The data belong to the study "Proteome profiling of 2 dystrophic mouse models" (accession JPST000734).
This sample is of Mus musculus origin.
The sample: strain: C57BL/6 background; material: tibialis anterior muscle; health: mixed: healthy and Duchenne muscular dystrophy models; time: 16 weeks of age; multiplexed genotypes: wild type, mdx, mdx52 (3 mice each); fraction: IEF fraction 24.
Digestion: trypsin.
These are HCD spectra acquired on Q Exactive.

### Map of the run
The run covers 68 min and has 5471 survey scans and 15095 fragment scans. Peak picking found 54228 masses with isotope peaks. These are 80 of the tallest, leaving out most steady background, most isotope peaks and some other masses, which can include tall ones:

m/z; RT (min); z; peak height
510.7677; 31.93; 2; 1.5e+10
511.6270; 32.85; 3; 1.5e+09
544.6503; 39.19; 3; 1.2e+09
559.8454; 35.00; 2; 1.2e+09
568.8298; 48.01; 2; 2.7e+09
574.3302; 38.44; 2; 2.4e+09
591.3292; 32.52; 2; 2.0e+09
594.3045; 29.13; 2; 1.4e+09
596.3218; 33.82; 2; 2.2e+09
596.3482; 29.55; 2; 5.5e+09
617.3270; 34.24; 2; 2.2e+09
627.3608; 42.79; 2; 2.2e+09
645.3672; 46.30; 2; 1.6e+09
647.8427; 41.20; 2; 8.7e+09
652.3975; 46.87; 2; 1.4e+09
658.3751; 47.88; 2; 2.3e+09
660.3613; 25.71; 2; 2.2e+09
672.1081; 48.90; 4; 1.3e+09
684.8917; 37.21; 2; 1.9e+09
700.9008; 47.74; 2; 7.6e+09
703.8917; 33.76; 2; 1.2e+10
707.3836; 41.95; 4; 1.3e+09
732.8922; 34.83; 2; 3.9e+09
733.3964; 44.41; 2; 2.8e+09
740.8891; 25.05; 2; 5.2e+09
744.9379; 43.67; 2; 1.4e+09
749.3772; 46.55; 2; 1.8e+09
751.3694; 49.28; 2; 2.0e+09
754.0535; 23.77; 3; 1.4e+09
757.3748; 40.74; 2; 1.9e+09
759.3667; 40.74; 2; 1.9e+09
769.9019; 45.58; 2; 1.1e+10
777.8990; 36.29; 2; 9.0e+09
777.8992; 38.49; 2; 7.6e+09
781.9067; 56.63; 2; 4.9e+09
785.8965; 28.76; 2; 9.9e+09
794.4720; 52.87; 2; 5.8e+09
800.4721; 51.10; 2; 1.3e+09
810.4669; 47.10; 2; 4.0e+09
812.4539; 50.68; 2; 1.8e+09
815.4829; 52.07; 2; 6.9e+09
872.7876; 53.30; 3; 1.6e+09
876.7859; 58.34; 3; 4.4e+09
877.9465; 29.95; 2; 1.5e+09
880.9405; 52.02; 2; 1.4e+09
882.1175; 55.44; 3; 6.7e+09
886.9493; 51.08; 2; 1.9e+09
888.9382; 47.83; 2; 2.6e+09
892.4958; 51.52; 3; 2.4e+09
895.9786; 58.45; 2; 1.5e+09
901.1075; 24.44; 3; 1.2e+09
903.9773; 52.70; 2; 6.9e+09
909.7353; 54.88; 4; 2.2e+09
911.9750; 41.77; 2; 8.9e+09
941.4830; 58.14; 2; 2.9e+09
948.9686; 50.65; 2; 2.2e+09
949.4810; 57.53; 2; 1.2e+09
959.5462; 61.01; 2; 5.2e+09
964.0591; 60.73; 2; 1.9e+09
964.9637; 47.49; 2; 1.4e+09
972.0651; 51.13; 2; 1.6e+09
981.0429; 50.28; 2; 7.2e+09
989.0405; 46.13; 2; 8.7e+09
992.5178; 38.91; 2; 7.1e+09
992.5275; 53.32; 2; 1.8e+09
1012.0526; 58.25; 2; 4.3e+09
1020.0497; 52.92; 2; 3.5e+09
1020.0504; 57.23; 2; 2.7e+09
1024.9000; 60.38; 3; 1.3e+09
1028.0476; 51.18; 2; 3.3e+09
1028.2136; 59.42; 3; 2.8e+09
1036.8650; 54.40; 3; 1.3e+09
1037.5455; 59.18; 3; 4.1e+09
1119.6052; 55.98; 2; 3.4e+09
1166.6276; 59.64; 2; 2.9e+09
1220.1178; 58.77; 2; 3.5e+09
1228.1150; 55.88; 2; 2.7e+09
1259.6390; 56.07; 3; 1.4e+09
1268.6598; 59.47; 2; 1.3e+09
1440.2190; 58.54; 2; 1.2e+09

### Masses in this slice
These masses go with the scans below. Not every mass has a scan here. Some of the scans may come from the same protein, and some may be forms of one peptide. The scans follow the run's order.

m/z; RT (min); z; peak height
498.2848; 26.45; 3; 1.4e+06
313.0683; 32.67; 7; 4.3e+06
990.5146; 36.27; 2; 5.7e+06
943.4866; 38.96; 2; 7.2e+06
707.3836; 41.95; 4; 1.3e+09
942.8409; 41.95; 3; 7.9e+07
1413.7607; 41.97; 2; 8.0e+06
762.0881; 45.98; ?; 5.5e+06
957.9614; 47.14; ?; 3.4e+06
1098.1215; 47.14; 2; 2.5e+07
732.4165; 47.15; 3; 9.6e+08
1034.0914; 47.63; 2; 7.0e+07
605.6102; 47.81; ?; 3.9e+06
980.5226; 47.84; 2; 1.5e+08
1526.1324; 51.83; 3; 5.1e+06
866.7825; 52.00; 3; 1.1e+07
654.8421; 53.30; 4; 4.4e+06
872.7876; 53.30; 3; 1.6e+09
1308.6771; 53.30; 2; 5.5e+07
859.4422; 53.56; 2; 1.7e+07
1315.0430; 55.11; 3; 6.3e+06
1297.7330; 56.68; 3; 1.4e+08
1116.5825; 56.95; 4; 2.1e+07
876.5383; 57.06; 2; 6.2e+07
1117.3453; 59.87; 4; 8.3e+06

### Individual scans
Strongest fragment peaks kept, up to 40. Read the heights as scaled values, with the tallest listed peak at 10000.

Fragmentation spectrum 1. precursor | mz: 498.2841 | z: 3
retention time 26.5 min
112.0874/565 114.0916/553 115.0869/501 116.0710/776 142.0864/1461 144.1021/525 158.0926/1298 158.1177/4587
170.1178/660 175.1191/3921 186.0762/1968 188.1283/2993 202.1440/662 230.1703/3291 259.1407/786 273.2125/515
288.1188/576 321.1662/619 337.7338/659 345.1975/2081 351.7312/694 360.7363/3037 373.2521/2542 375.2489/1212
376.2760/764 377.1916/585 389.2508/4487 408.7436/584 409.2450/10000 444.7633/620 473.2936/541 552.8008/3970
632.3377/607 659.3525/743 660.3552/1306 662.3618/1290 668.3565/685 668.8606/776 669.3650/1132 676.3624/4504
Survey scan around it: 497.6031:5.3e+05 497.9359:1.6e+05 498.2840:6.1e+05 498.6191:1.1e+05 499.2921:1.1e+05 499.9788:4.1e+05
Peak assignments: 409.2450 -> b3(2+) | 676.3624 -> y6 | 389.2508 -> y3 | 552.8008 -> b6(2+) | 175.1191 -> y1 | 230.1703 -> intact tag | 345.1975 -> b1 | 158.0926 -> y1-NH3 | 259.1407 -> y2-NH3 | 351.7312 -> b2(2+) | 444.7633 -> b4(2+) | 288.1188 -> DAT internal | 112.0874 -> imm(R-NH3) | 473.2936 -> K(tmt)D internal
Rank 1: (tmt)-DK(tmt)DATDLTR (99%)

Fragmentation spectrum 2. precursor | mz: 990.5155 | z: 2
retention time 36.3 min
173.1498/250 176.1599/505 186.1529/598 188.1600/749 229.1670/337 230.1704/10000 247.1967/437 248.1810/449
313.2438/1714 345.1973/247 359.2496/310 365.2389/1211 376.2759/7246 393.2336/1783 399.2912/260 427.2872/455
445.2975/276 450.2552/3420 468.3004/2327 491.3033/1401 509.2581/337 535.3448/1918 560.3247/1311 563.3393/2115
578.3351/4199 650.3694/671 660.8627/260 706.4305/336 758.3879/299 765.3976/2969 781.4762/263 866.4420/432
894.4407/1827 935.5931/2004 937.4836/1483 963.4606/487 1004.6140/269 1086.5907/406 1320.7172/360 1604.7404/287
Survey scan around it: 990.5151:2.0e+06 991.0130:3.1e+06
Peak assignments: 230.1704 -> intact tag | 376.2759 -> y1 | 578.3351 -> y3 | 450.2552 -> b2 | 765.3976 -> b5 | 563.3393 -> b3 | 935.5931 -> y4 | 535.3448 -> a3 | 894.4407 -> b6 | 393.2336 -> b1 | 491.3033 -> y2 | 560.3247 -> y3-H2O | 365.2389 -> a1 | 650.3694 -> b4 | 427.2872 -> K(tmt)S-H2O internal | 866.4420 -> a6 | 1086.5907 -> y5 | 509.2581 -> C(triox)K(tmt) internal | 359.2496 -> y1-NH3 | 1604.7404 -> b10 | 445.2975 -> K(tmt)S internal
Rank 1: (tmt)-YGISDEC(triox)K(tmt)SDK(tmt) (90%)

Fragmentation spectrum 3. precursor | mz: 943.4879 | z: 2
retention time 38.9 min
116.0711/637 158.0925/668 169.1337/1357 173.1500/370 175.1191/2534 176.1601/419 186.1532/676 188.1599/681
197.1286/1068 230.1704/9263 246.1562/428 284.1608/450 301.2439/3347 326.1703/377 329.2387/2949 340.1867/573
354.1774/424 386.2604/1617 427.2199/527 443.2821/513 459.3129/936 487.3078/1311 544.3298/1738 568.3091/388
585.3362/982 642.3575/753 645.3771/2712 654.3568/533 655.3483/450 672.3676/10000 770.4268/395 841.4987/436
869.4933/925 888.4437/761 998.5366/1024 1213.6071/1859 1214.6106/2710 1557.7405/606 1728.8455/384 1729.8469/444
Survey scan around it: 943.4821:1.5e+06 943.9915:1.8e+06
Peak assignments: 672.3676 -> y6 | 230.1704 -> intact tag | 301.2439 -> a1 | 329.2387 -> b1 | 1214.6106 -> b10 | 175.1191 -> y1 | 1213.6071 -> y11 | 544.3298 -> b4 | 386.2604 -> b2 | 169.1337 -> PV-CO internal | 487.3078 -> b3 | 197.1286 -> PV internal | 998.5366 -> b8 | 585.3362 -> y5 | 459.3129 -> a3 | 869.4933 -> b7 | 888.4437 -> y8 | 158.0925 -> y1-NH3 | 1557.7405 -> y15 | 340.1867 -> PVE(me) internal | 654.3568 -> y6-H2O | 427.2199 -> PVET internal | 284.1608 -> SPV internal | 841.4987 -> a7 | 246.1562 -> y2 | 770.4268 -> b6 | 568.3091 -> y5-NH3 | 326.1703 -> EPV internal
Rank 1: (tmt)-VGTGEPVETDSPVE(me)AR (85%)

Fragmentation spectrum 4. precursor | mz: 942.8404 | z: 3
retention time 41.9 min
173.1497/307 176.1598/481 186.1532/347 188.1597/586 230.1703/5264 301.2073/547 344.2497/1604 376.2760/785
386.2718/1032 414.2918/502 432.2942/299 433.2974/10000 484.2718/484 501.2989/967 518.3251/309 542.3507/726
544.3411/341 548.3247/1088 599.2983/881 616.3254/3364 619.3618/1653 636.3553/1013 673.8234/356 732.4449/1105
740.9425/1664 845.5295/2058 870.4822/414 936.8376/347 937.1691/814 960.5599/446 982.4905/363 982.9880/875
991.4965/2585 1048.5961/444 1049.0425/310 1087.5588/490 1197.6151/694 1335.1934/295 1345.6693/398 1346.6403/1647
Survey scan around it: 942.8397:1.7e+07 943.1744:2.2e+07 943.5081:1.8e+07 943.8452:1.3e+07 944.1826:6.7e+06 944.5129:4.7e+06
Peak assignments: 433.2974 -> y2 | 230.1703 -> intact tag | 616.3254 -> b3 | 991.4965 -> b13(2+) | 845.5295 -> y6 | 740.9425 -> y9(2+) | 619.3618 -> y4 | 1346.6403 -> b10 | 732.4449 -> y5 | 548.3247 -> y3 | 386.2718 -> b1 | 636.3553 -> DK(tmt)Y internal | 501.2989 -> b2 | 599.2983 -> b3-NH3 | 982.9880 -> b13-NH3(2+) | 937.1691 -> parent-NH3(3+) | 376.2760 -> y1 | 1197.6151 -> b17(2+) | 1087.5588 -> b7 | 484.2718 -> b2-NH3 | 960.5599 -> y7 | 870.4822 -> y12(2+) | 982.4905 -> b13-H2O(2+) | 673.8234 -> b10(2+) | 936.8376 -> parent-H2O(3+)
Rank 1: (tmt)-RDDQTLESGDK(tmt)YDIIADGK(tmt) (99%)

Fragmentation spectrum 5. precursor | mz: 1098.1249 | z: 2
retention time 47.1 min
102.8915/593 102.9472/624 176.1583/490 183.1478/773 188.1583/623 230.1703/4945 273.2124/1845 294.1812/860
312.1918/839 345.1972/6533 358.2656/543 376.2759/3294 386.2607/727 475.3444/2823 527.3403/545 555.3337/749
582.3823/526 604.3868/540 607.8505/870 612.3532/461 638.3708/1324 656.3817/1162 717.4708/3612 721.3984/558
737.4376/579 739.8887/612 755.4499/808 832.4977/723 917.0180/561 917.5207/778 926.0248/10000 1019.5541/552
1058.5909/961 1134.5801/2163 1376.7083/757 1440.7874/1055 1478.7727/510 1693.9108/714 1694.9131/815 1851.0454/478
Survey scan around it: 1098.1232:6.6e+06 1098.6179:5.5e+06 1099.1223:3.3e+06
Peak assignments: 926.0248 -> y14(2+) | 345.1972 -> b1 | 230.1703 -> intact tag | 717.4708 -> y4 | 376.2759 -> y1 | 475.3444 -> y2 | 638.3708 -> b4-H2O | 656.3817 -> b4 | 1440.7874 -> y10 | 1058.5909 -> y7 | 607.8505 -> y8(2+) | 294.1812 -> PIT-H2O internal | 312.1918 -> PIT internal | 755.4499 -> b5 | 917.5207 -> y14-H2O(2+)+i | 555.3337 -> b3 | 832.4977 -> y5 | 739.8887 -> b11(2+) | 737.4376 -> b5-H2O | 917.0180 -> y14-H2O(2+) | 527.3403 -> a3 | 358.2656 -> y1-H2O | 604.3868 -> y3 | 1478.7727 -> b11 | 1851.0454 -> y14
Rank 1: (tmt)-DPITVPERPEDLEVK(tmt) (99%)

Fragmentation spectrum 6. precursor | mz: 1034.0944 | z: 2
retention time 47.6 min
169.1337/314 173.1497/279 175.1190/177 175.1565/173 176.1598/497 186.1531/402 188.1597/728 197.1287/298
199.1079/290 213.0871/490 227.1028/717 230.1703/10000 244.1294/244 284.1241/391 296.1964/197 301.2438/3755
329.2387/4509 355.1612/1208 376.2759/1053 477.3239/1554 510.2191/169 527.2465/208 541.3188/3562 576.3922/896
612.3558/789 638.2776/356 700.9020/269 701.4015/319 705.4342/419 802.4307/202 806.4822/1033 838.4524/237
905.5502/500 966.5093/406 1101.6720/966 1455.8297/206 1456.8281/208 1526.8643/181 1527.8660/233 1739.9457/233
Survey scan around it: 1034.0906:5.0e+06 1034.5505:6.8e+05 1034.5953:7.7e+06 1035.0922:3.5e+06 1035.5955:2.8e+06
Peak assignments: 230.1703 -> intact tag | 329.2387 -> b1 | 301.2438 -> a1 | 541.3188 -> b3 | 477.3239 -> y2 | 355.1612 -> PEQ internal | 376.2759 -> y1 | 806.4822 -> y5 | 1101.6720 -> y8 | 576.3922 -> y3 | 612.3558 -> b4 | 227.1028 -> PE internal | 905.5502 -> y6 | 213.0871 -> PD internal | 705.4342 -> y4 | 966.5093 -> b7 | 284.1241 -> PDA internal | 638.2776 -> PDAPEQ internal | 169.1337 -> PV-CO internal | 197.1287 -> PV internal | 199.1079 -> PE-CO internal | 838.4524 -> b6 | 1527.8660 -> y12+i | 1456.8281 -> y11+i | 1455.8297 -> y11 | 296.1964 -> PVV internal | 1526.8643 -> y12 | 510.2191 -> PDAPE internal
Rank 1: (tmt)-VPDAPEQPVVTEVTK(tmt) (99%)

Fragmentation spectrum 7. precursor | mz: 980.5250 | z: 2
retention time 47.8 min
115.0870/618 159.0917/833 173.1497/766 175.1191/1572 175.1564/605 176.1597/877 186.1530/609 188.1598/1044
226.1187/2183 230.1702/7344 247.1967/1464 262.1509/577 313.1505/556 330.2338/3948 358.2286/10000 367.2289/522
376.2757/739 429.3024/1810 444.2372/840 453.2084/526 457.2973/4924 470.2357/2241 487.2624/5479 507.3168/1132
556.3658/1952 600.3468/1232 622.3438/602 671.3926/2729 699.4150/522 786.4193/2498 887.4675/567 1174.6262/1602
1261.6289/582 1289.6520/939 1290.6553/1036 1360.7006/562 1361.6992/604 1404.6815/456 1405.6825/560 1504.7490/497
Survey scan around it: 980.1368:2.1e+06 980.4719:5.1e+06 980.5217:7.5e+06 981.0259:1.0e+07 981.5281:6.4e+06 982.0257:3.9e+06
Peak assignments: 358.2286 -> b1 | 230.1702 -> intact tag | 487.2624 -> y4 | 457.2973 -> b2 | 330.2338 -> a1 | 671.3926 -> b4 | 786.4193 -> b5 | 470.2357 -> y4-NH3 | 226.1187 -> PQ internal | 556.3658 -> b3 | 429.3024 -> a2 | 1174.6262 -> y10 | 175.1191 -> y1 | 600.3468 -> y5 | 1290.6553 -> y11+i | 1289.6520 -> y11 | 1361.6992 -> b10+i | 1261.6289 -> b9 | 262.1509 -> y2 | 887.4675 -> b6 | 1360.7006 -> b10 | 1405.6825 -> y12+i | 313.1505 -> PQS internal | 699.4150 -> y6 | 1404.6815 -> y12
Rank 1: (tmt)-QVVDDTC(cam)TLVIPQSR (99%)

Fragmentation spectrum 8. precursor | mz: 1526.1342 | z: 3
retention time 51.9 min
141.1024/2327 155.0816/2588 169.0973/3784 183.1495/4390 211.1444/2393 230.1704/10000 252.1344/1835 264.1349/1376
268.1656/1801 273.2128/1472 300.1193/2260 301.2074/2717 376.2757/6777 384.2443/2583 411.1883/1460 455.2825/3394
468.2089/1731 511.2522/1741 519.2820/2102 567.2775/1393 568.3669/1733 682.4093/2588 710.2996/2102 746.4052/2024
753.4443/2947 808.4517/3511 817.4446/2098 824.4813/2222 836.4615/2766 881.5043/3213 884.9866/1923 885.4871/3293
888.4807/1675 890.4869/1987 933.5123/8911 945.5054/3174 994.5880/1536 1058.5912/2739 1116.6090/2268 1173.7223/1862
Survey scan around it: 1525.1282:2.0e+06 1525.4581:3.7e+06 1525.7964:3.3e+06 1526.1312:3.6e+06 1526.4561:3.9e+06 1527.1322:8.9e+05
Peak assignments: 230.1704 -> intact tag | 933.5123 -> y13(2+) | 376.2757 -> y1 | 455.2825 -> b3-CH4SO | 885.4871 -> y12(2+)+i | 881.5043 -> b8-CH4SO | 945.5054 -> b8 | 753.4443 -> b6-CH4SO | 836.4615 -> y11(2+) | 1058.5912 -> b9 | 301.2074 -> b1 | 682.4093 -> b5-CH4SO | 384.2443 -> b2-CH4SO | 300.1193 -> PSD internal | 824.4813 -> b7-CH4SO | 519.2820 -> b3 | 817.4446 -> b6 | 746.4052 -> b5 | 884.9866 -> y12(2+) | 1173.7223 -> y6 | 252.1344 -> GPP internal | 268.1656 -> IGP internal | 511.2522 -> PAVAGD internal | 568.3669 -> b4-CH4SO | 468.2089 -> PSDPA internal | 888.4807 -> b7 | 994.5880 -> b9-CH4SO | 273.2128 -> a1 | 411.1883 -> PPSE internal | 567.2775 -> PSDPAV internal
Rank 1: (tmt)-AM(ox)AINAAGIGPPSEPSDPAVAGDPIYPPGPPSC(cam)PEVK(tmt)DK(tmt) via the M+3 peak (90%)

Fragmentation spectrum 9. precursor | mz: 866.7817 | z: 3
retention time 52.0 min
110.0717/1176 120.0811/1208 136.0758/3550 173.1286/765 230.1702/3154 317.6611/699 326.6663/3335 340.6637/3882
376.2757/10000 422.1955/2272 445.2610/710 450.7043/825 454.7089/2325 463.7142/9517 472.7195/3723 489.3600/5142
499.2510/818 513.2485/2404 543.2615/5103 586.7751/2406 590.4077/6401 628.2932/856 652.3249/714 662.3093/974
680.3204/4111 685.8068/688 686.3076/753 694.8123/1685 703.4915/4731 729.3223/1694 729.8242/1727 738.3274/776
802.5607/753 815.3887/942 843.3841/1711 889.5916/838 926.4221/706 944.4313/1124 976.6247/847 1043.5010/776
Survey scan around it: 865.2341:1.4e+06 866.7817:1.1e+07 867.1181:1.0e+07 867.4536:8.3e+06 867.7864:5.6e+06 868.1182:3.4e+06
Peak assignments: 376.2757 -> y1 | 463.7142 -> b6-H2O(2+) | 590.4077 -> y3 | 489.3600 -> y2 | 543.2615 -> b3 | 703.4915 -> y4 | 680.3204 -> b4 | 340.6637 -> b4(2+) | 472.7195 -> b6(2+) | 136.0758 -> imm(Y) | 230.1702 -> intact tag | 586.7751 -> b8(2+) | 513.2485 -> b7-H2O(2+) | 422.1955 -> b5(2+) | 729.8242 -> b11-H2O(2+)+i | 843.3841 -> b5 | 729.3223 -> b11-H2O(2+) | 694.8123 -> b10(2+) | 120.0811 -> imm(F) | 110.0717 -> imm(H) | 944.4313 -> b6 | 662.3093 -> b4-H2O | 815.3887 -> a5 | 628.2932 -> b9-H2O(2+) | 976.6247 -> y7 | 889.5916 -> y6 | 738.3274 -> b11(2+) | 1043.5010 -> b7 | 686.3076 -> b10-H2O(2+)+i | 802.5607 -> y5 | 652.3249 -> a4 | 926.4221 -> b6-H2O | 685.8068 -> b10-H2O(2+)
Rank 1: (tmt)-TDD(-h2o)HYTVETDSFSSVLTIK(tmt) (40%) or (tmt)-TD(-h2o)DHYTVETDSFSSVLTIK(tmt) (40%)
Same sequence; the site is what is uncertain.

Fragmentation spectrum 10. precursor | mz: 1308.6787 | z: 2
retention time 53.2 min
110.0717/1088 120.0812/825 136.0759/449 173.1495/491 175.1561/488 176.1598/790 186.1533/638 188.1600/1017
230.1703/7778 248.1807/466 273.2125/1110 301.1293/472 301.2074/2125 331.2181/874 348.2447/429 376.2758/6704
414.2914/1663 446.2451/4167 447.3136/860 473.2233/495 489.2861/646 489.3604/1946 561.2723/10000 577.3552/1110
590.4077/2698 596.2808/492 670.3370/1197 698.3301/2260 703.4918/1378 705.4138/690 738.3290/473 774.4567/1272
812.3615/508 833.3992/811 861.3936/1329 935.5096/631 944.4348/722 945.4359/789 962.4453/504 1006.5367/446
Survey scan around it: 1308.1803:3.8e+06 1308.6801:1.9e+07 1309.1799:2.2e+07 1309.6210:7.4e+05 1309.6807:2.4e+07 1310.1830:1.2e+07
Peak assignments: 561.2723 -> b3 | 230.1703 -> intact tag | 376.2758 -> y1 | 446.2451 -> b2 | 590.4077 -> y3 | 698.3301 -> b4 | 489.3604 -> y2 | 703.4918 -> y4 | 861.3936 -> b5 | 670.3370 -> a4 | 110.0717 -> imm(H) | 331.2181 -> b1 | 120.0812 -> imm(F) | 833.3992 -> a5 | 945.4359 -> b6-H2O+i | 944.4348 -> b6-H2O | 962.4453 -> b6 | 738.3290 -> b11-H2O(2+) | 301.1293 -> HY internal | 136.0759 -> imm(Y)
Rank 1: (tmt)-TDDHYTVETDSFSSVLTIK(tmt) (99%)

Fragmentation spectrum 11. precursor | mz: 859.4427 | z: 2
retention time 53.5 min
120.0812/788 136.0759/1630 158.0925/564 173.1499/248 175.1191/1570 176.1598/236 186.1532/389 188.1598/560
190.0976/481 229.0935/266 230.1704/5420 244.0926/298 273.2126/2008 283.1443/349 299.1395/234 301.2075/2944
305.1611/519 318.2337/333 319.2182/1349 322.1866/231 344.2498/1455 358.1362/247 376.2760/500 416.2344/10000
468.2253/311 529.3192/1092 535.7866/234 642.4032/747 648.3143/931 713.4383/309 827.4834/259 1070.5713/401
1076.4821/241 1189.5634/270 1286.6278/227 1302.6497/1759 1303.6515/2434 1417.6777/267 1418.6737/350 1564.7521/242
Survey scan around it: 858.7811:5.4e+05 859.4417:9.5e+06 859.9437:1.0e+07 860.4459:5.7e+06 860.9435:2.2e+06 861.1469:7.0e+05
Peak assignments: 416.2344 -> b2 | 230.1704 -> intact tag | 301.2075 -> b1 | 1303.6515 -> y10+i | 273.2126 -> a1 | 1302.6497 -> y10 | 136.0759 -> imm(Y) | 175.1191 -> y1 | 529.3192 -> b3 | 648.3143 -> y4 | 120.0812 -> imm(F) | 642.4032 -> b4 | 158.0925 -> y1-NH3 | 305.1611 -> y2-NH3 | 1070.5713 -> b8 | 1418.6737 -> y11+i | 468.2253 -> y3-NH3 | 713.4383 -> b5 | 244.0926 -> NE internal | 1189.5634 -> y9 | 1417.6777 -> y11 | 229.0935 -> NN internal | 827.4834 -> b6 | 358.1362 -> NNE internal | 1076.4821 -> y8 | 322.1866 -> y2
Rank 1: (tmt)-AN(deam)LLANNEYYFR (99%)

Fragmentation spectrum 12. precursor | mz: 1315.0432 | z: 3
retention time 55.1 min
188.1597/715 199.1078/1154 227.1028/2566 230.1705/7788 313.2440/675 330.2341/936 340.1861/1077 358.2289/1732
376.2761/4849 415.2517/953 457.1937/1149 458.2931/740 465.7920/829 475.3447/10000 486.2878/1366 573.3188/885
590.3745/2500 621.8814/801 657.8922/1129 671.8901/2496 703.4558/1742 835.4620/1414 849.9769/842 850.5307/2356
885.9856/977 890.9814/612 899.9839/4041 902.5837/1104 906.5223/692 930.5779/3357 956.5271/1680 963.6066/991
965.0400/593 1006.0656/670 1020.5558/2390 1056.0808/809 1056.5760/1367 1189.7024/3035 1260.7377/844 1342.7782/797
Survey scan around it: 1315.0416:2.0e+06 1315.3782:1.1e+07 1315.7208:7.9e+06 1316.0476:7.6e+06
Peak assignments: 475.3447 -> y2 | 230.1705 -> intact tag | 376.2761 -> y1 | 899.9839 -> b12(2+) | 930.5779 -> b5 | 1189.7024 -> y8 | 227.1028 -> PE internal | 590.3745 -> y3 | 671.8901 -> b8(2+) | 1020.5558 -> b14(2+) | 850.5307 -> y5 | 703.4558 -> y4 | 358.2289 -> b1 | 956.5271 -> b13(2+) | 835.4620 -> b11(2+) | 1056.5760 -> b15(2+)+i | 486.2878 -> b3 | 199.1078 -> PT internal | 457.1937 -> PTEE internal | 902.5837 -> a5 | 340.1861 -> PEI internal | 963.6066 -> y6 | 415.2517 -> b2 | 330.2341 -> a1 | 573.3188 -> b4 | 1260.7377 -> y9 | 465.7920 -> b5(2+) | 1056.0808 -> b15(2+) | 1342.7782 -> b8 | 458.2931 -> a3 | 890.9814 -> b12-H2O(2+)
Rank 1: (tmt)-QGASK(tmt)PSK(succ)PTEEIQAVDTQEAPEIFLDVK(tmt) (85%)

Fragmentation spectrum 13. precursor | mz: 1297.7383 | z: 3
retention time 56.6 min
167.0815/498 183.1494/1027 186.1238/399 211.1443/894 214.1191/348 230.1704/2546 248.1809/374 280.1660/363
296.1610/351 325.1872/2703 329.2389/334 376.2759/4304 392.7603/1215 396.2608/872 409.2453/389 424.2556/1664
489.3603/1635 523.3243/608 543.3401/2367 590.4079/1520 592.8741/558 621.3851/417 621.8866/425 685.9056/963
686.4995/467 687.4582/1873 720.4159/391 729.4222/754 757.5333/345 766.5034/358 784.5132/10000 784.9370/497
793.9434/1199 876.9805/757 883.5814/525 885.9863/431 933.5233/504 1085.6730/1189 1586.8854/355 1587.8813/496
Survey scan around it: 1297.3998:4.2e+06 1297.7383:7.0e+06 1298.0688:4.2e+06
Peak assignments: 784.5132 -> y5 | 376.2759 -> y1 | 325.1872 -> PLN internal | 230.1704 -> intact tag | 543.3401 -> b6(2+) | 687.4582 -> y4 | 424.2556 -> PLNV internal | 489.3603 -> y2 | 590.4079 -> y3 | 392.7603 -> y5(2+) | 793.9434 -> b11(2+) | 1085.6730 -> b6 | 183.1494 -> LP-CO internal | 685.9056 -> b9(2+) | 211.1443 -> LP internal | 876.9805 -> b13-H2O(2+) | 729.4222 -> b10(2+) | 523.3243 -> PLNVV internal | 592.8741 -> b7(2+) | 883.5814 -> y6 | 933.5233 -> b14-H2O(2+) | 784.9370 -> b11-H2O(2+) | 1587.8813 -> b11+i | 686.4995 -> b2 | 885.9863 -> b13(2+) | 621.8866 -> b8(2+)+i | 621.3851 -> b8(2+) | 186.1238 -> VN-CO internal | 720.4159 -> b10-H2O(2+) | 409.2453 -> PPTI internal | 766.5034 -> y5-H2O | 1586.8854 -> b11 | 296.1610 -> PPT internal | 214.1191 -> VN internal | 757.5333 -> b3 | 329.2389 -> b1
Rank 1: (tmt)-VK(tmt)AVNDVGESEPSLPLNVVIQDDEVPPTIK(tmt) via the M+2 peak (95%)

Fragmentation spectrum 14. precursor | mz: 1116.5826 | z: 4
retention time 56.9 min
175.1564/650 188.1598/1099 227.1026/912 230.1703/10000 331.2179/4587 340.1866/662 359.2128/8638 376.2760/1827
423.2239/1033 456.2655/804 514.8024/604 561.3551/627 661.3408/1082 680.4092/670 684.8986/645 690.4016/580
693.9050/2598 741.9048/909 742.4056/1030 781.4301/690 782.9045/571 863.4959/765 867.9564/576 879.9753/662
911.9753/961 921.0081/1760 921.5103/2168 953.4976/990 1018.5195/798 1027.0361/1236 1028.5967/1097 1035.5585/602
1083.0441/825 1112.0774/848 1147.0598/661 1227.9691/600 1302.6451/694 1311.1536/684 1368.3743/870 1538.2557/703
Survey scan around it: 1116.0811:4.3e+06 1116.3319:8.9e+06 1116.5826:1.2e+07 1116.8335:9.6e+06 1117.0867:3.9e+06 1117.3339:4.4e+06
Peak assignments: 230.1703 -> intact tag | 359.2128 -> b1 | 331.2179 -> a1 | 693.9050 -> b8(2+) | 921.5103 -> b12(2+)+i | 376.2760 -> y1 | 921.0081 -> b12(2+) | 661.3408 -> y9(2+) | 423.2239 -> PPVE internal | 953.4976 -> y15(2+) | 1368.3743 -> y32(3+) | 456.2655 -> b2 | 863.4959 -> b11(2+) | 1538.2557 -> y25(2+) | 1302.6451 -> y21-NH3(2+) | 781.4301 -> b5 | 1311.1536 -> y21(2+) | 340.1866 -> PLE internal | 1147.0598 -> y18(2+) | 684.8986 -> b8-H2O(2+) | 561.3551 -> y3 | 1035.5585 -> b14(2+) | 690.4016 -> y4
Rank 1: (tmt)-EPPVEFTK(tmt)PLEDQTVEEEATAVLEC(cam)EVSRENAK(tmt) via the M+2 peak (90%)

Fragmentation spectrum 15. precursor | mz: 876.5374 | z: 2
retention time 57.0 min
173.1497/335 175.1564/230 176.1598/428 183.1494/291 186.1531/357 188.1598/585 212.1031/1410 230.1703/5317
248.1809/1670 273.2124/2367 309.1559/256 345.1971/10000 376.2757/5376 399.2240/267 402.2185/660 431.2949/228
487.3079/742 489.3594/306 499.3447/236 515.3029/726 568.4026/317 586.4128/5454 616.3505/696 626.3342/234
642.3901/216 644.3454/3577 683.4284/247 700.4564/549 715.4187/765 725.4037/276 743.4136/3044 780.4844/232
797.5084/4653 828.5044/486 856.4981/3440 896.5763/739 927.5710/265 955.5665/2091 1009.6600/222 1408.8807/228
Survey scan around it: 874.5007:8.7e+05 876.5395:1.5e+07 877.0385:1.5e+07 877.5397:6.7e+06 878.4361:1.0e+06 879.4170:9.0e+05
Peak assignments: 345.1971 -> b1 | 586.4128 -> y3 | 376.2757 -> y1 | 230.1703 -> intact tag | 797.5084 -> y5 | 644.3454 -> b4 | 856.4981 -> b6 | 743.4136 -> b5 | 955.5665 -> b7 | 212.1031 -> PN internal | 715.4187 -> a5 | 487.3079 -> a3 | 896.5763 -> y6 | 515.3029 -> b3 | 616.3505 -> a4 | 402.2185 -> b2 | 700.4564 -> y4 | 828.5044 -> a6 | 568.4026 -> y3-H2O | 489.3594 -> y2 | 725.4037 -> b5-H2O | 399.2240 -> GLEV internal | 927.5710 -> a7 | 309.1559 -> PNP internal | 683.4284 -> y4-NH3 | 626.3342 -> b4-H2O | 780.4844 -> y5-NH3 | 1009.6600 -> y7
Rank 1: (tmt)-DGLEVIVPNPIK(tmt) (99%)

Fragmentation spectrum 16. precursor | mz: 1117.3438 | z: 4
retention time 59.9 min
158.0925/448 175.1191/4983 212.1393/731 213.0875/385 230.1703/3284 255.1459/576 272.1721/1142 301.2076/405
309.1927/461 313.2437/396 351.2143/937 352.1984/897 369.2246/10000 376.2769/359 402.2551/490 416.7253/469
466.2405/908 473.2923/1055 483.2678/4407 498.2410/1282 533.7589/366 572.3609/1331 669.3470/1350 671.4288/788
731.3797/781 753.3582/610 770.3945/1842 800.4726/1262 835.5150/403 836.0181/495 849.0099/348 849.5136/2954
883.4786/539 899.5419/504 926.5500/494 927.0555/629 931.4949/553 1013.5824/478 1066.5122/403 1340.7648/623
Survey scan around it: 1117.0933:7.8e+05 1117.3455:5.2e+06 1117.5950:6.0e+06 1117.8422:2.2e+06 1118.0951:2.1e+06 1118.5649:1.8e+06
Peak assignments: 369.2246 -> y3 | 175.1191 -> y1 | 483.2678 -> y4 | 230.1703 -> intact tag | 849.5136 -> b12(2+) | 770.3945 -> y6 | 669.3470 -> y5 | 572.3609 -> b4 | 800.4726 -> b6 | 272.1721 -> y2 | 473.2923 -> b3 | 351.2143 -> y3-H2O | 466.2405 -> y4-NH3 | 352.1984 -> y3-NH3 | 671.4288 -> b5 | 927.0555 -> b14(2+)+i | 1340.7648 -> b11 | 255.1459 -> y2-NH3 | 883.4786 -> y7 | 899.5419 -> b7 | 926.5500 -> b14(2+) | 402.2551 -> b2 | 1013.5824 -> b8 | 158.0925 -> y1-NH3 | 301.2076 -> b1
Rank 1: (tmt)-ATAVVEVNVLDK(tmt)PGPPAAFDITDVTNESC(cam)LLTWNPPR via the M+1 peak (95%)

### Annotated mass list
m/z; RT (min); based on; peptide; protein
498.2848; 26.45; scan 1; (tmt)-DK(tmt)DATDLTR; Ttn
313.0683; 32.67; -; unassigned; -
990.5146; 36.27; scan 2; (tmt)-YGISDEC(triox)K(tmt)SDK(tmt); Ttn
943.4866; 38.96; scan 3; (tmt)-VGTGEPVETDSPVE(me)AR; Ttn
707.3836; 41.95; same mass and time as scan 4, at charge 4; (tmt)-RDDQTLESGDK(tmt)YDIIADGK(tmt); Ttn
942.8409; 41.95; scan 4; (tmt)-RDDQTLESGDK(tmt)YDIIADGK(tmt); Ttn
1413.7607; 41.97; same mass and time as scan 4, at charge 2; (tmt)-RDDQTLESGDK(tmt)YDIIADGK(tmt); Ttn
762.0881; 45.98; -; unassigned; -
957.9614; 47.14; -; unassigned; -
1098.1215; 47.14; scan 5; (tmt)-DPITVPERPEDLEVK(tmt); Ttn
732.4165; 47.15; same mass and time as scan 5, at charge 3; (tmt)-DPITVPERPEDLEVK(tmt); Ttn
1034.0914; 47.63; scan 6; (tmt)-VPDAPEQPVVTEVTK(tmt); Ttn
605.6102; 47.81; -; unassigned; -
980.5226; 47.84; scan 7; (tmt)-QVVDDTC(cam)TLVIPQSR; Ttn
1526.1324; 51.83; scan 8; (tmt)-AM(ox)AINAAGIGPPSEPSDPAVAGDPIYPPGPPSC(cam)PEVK(tmt)DK(tmt) via the M+3 peak; Ttn
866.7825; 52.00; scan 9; (tmt)-TDD(-h2o)HYTVETDSFSSVLTIK(tmt) (site uncertain); Ttn
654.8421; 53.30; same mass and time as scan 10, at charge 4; (tmt)-TDDHYTVETDSFSSVLTIK(tmt); Ttn
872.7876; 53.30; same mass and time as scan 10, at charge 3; (tmt)-TDDHYTVETDSFSSVLTIK(tmt); Ttn
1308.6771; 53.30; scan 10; (tmt)-TDDHYTVETDSFSSVLTIK(tmt); Ttn
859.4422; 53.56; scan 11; (tmt)-AN(deam)LLANNEYYFR; Ttn
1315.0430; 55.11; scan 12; (tmt)-QGASK(tmt)PSK(succ)PTEEIQAVDTQEAPEIFLDVK(tmt); Ttn
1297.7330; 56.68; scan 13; (tmt)-VK(tmt)AVNDVGESEPSLPLNVVIQDDEVPPTIK(tmt) via the M+2 peak; Ttn
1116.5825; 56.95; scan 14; (tmt)-EPPVEFTK(tmt)PLEDQTVEEEATAVLEC(cam)EVSRENAK(tmt) via the M+2 peak; Ttn
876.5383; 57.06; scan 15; (tmt)-DGLEVIVPNPIK(tmt); Ttn
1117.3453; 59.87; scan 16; (tmt)-ATAVVEVNVLDK(tmt)PGPPAAFDITDVTNESC(cam)LLTWNPPR via the M+1 peak; Ttn

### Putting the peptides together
- Scans 1, 2, 3, 4, 5, 6, 7, 8, 9, 10, 11, 12, 13, 14, 15 and 16: 15 peptides of Titin (Ttn, A2ASS6). These scans cover residues 14071-14103, 14375-14393, 14959-14974, 15191-15202, 15456-15484, 15561-15597, 17158-17187, 17368-17378, 17467-17505, 17962-17976, 18501-18515, 18800-18814, 19342-19360, 19851-19862 and 20027-20035 of its 35213 residues.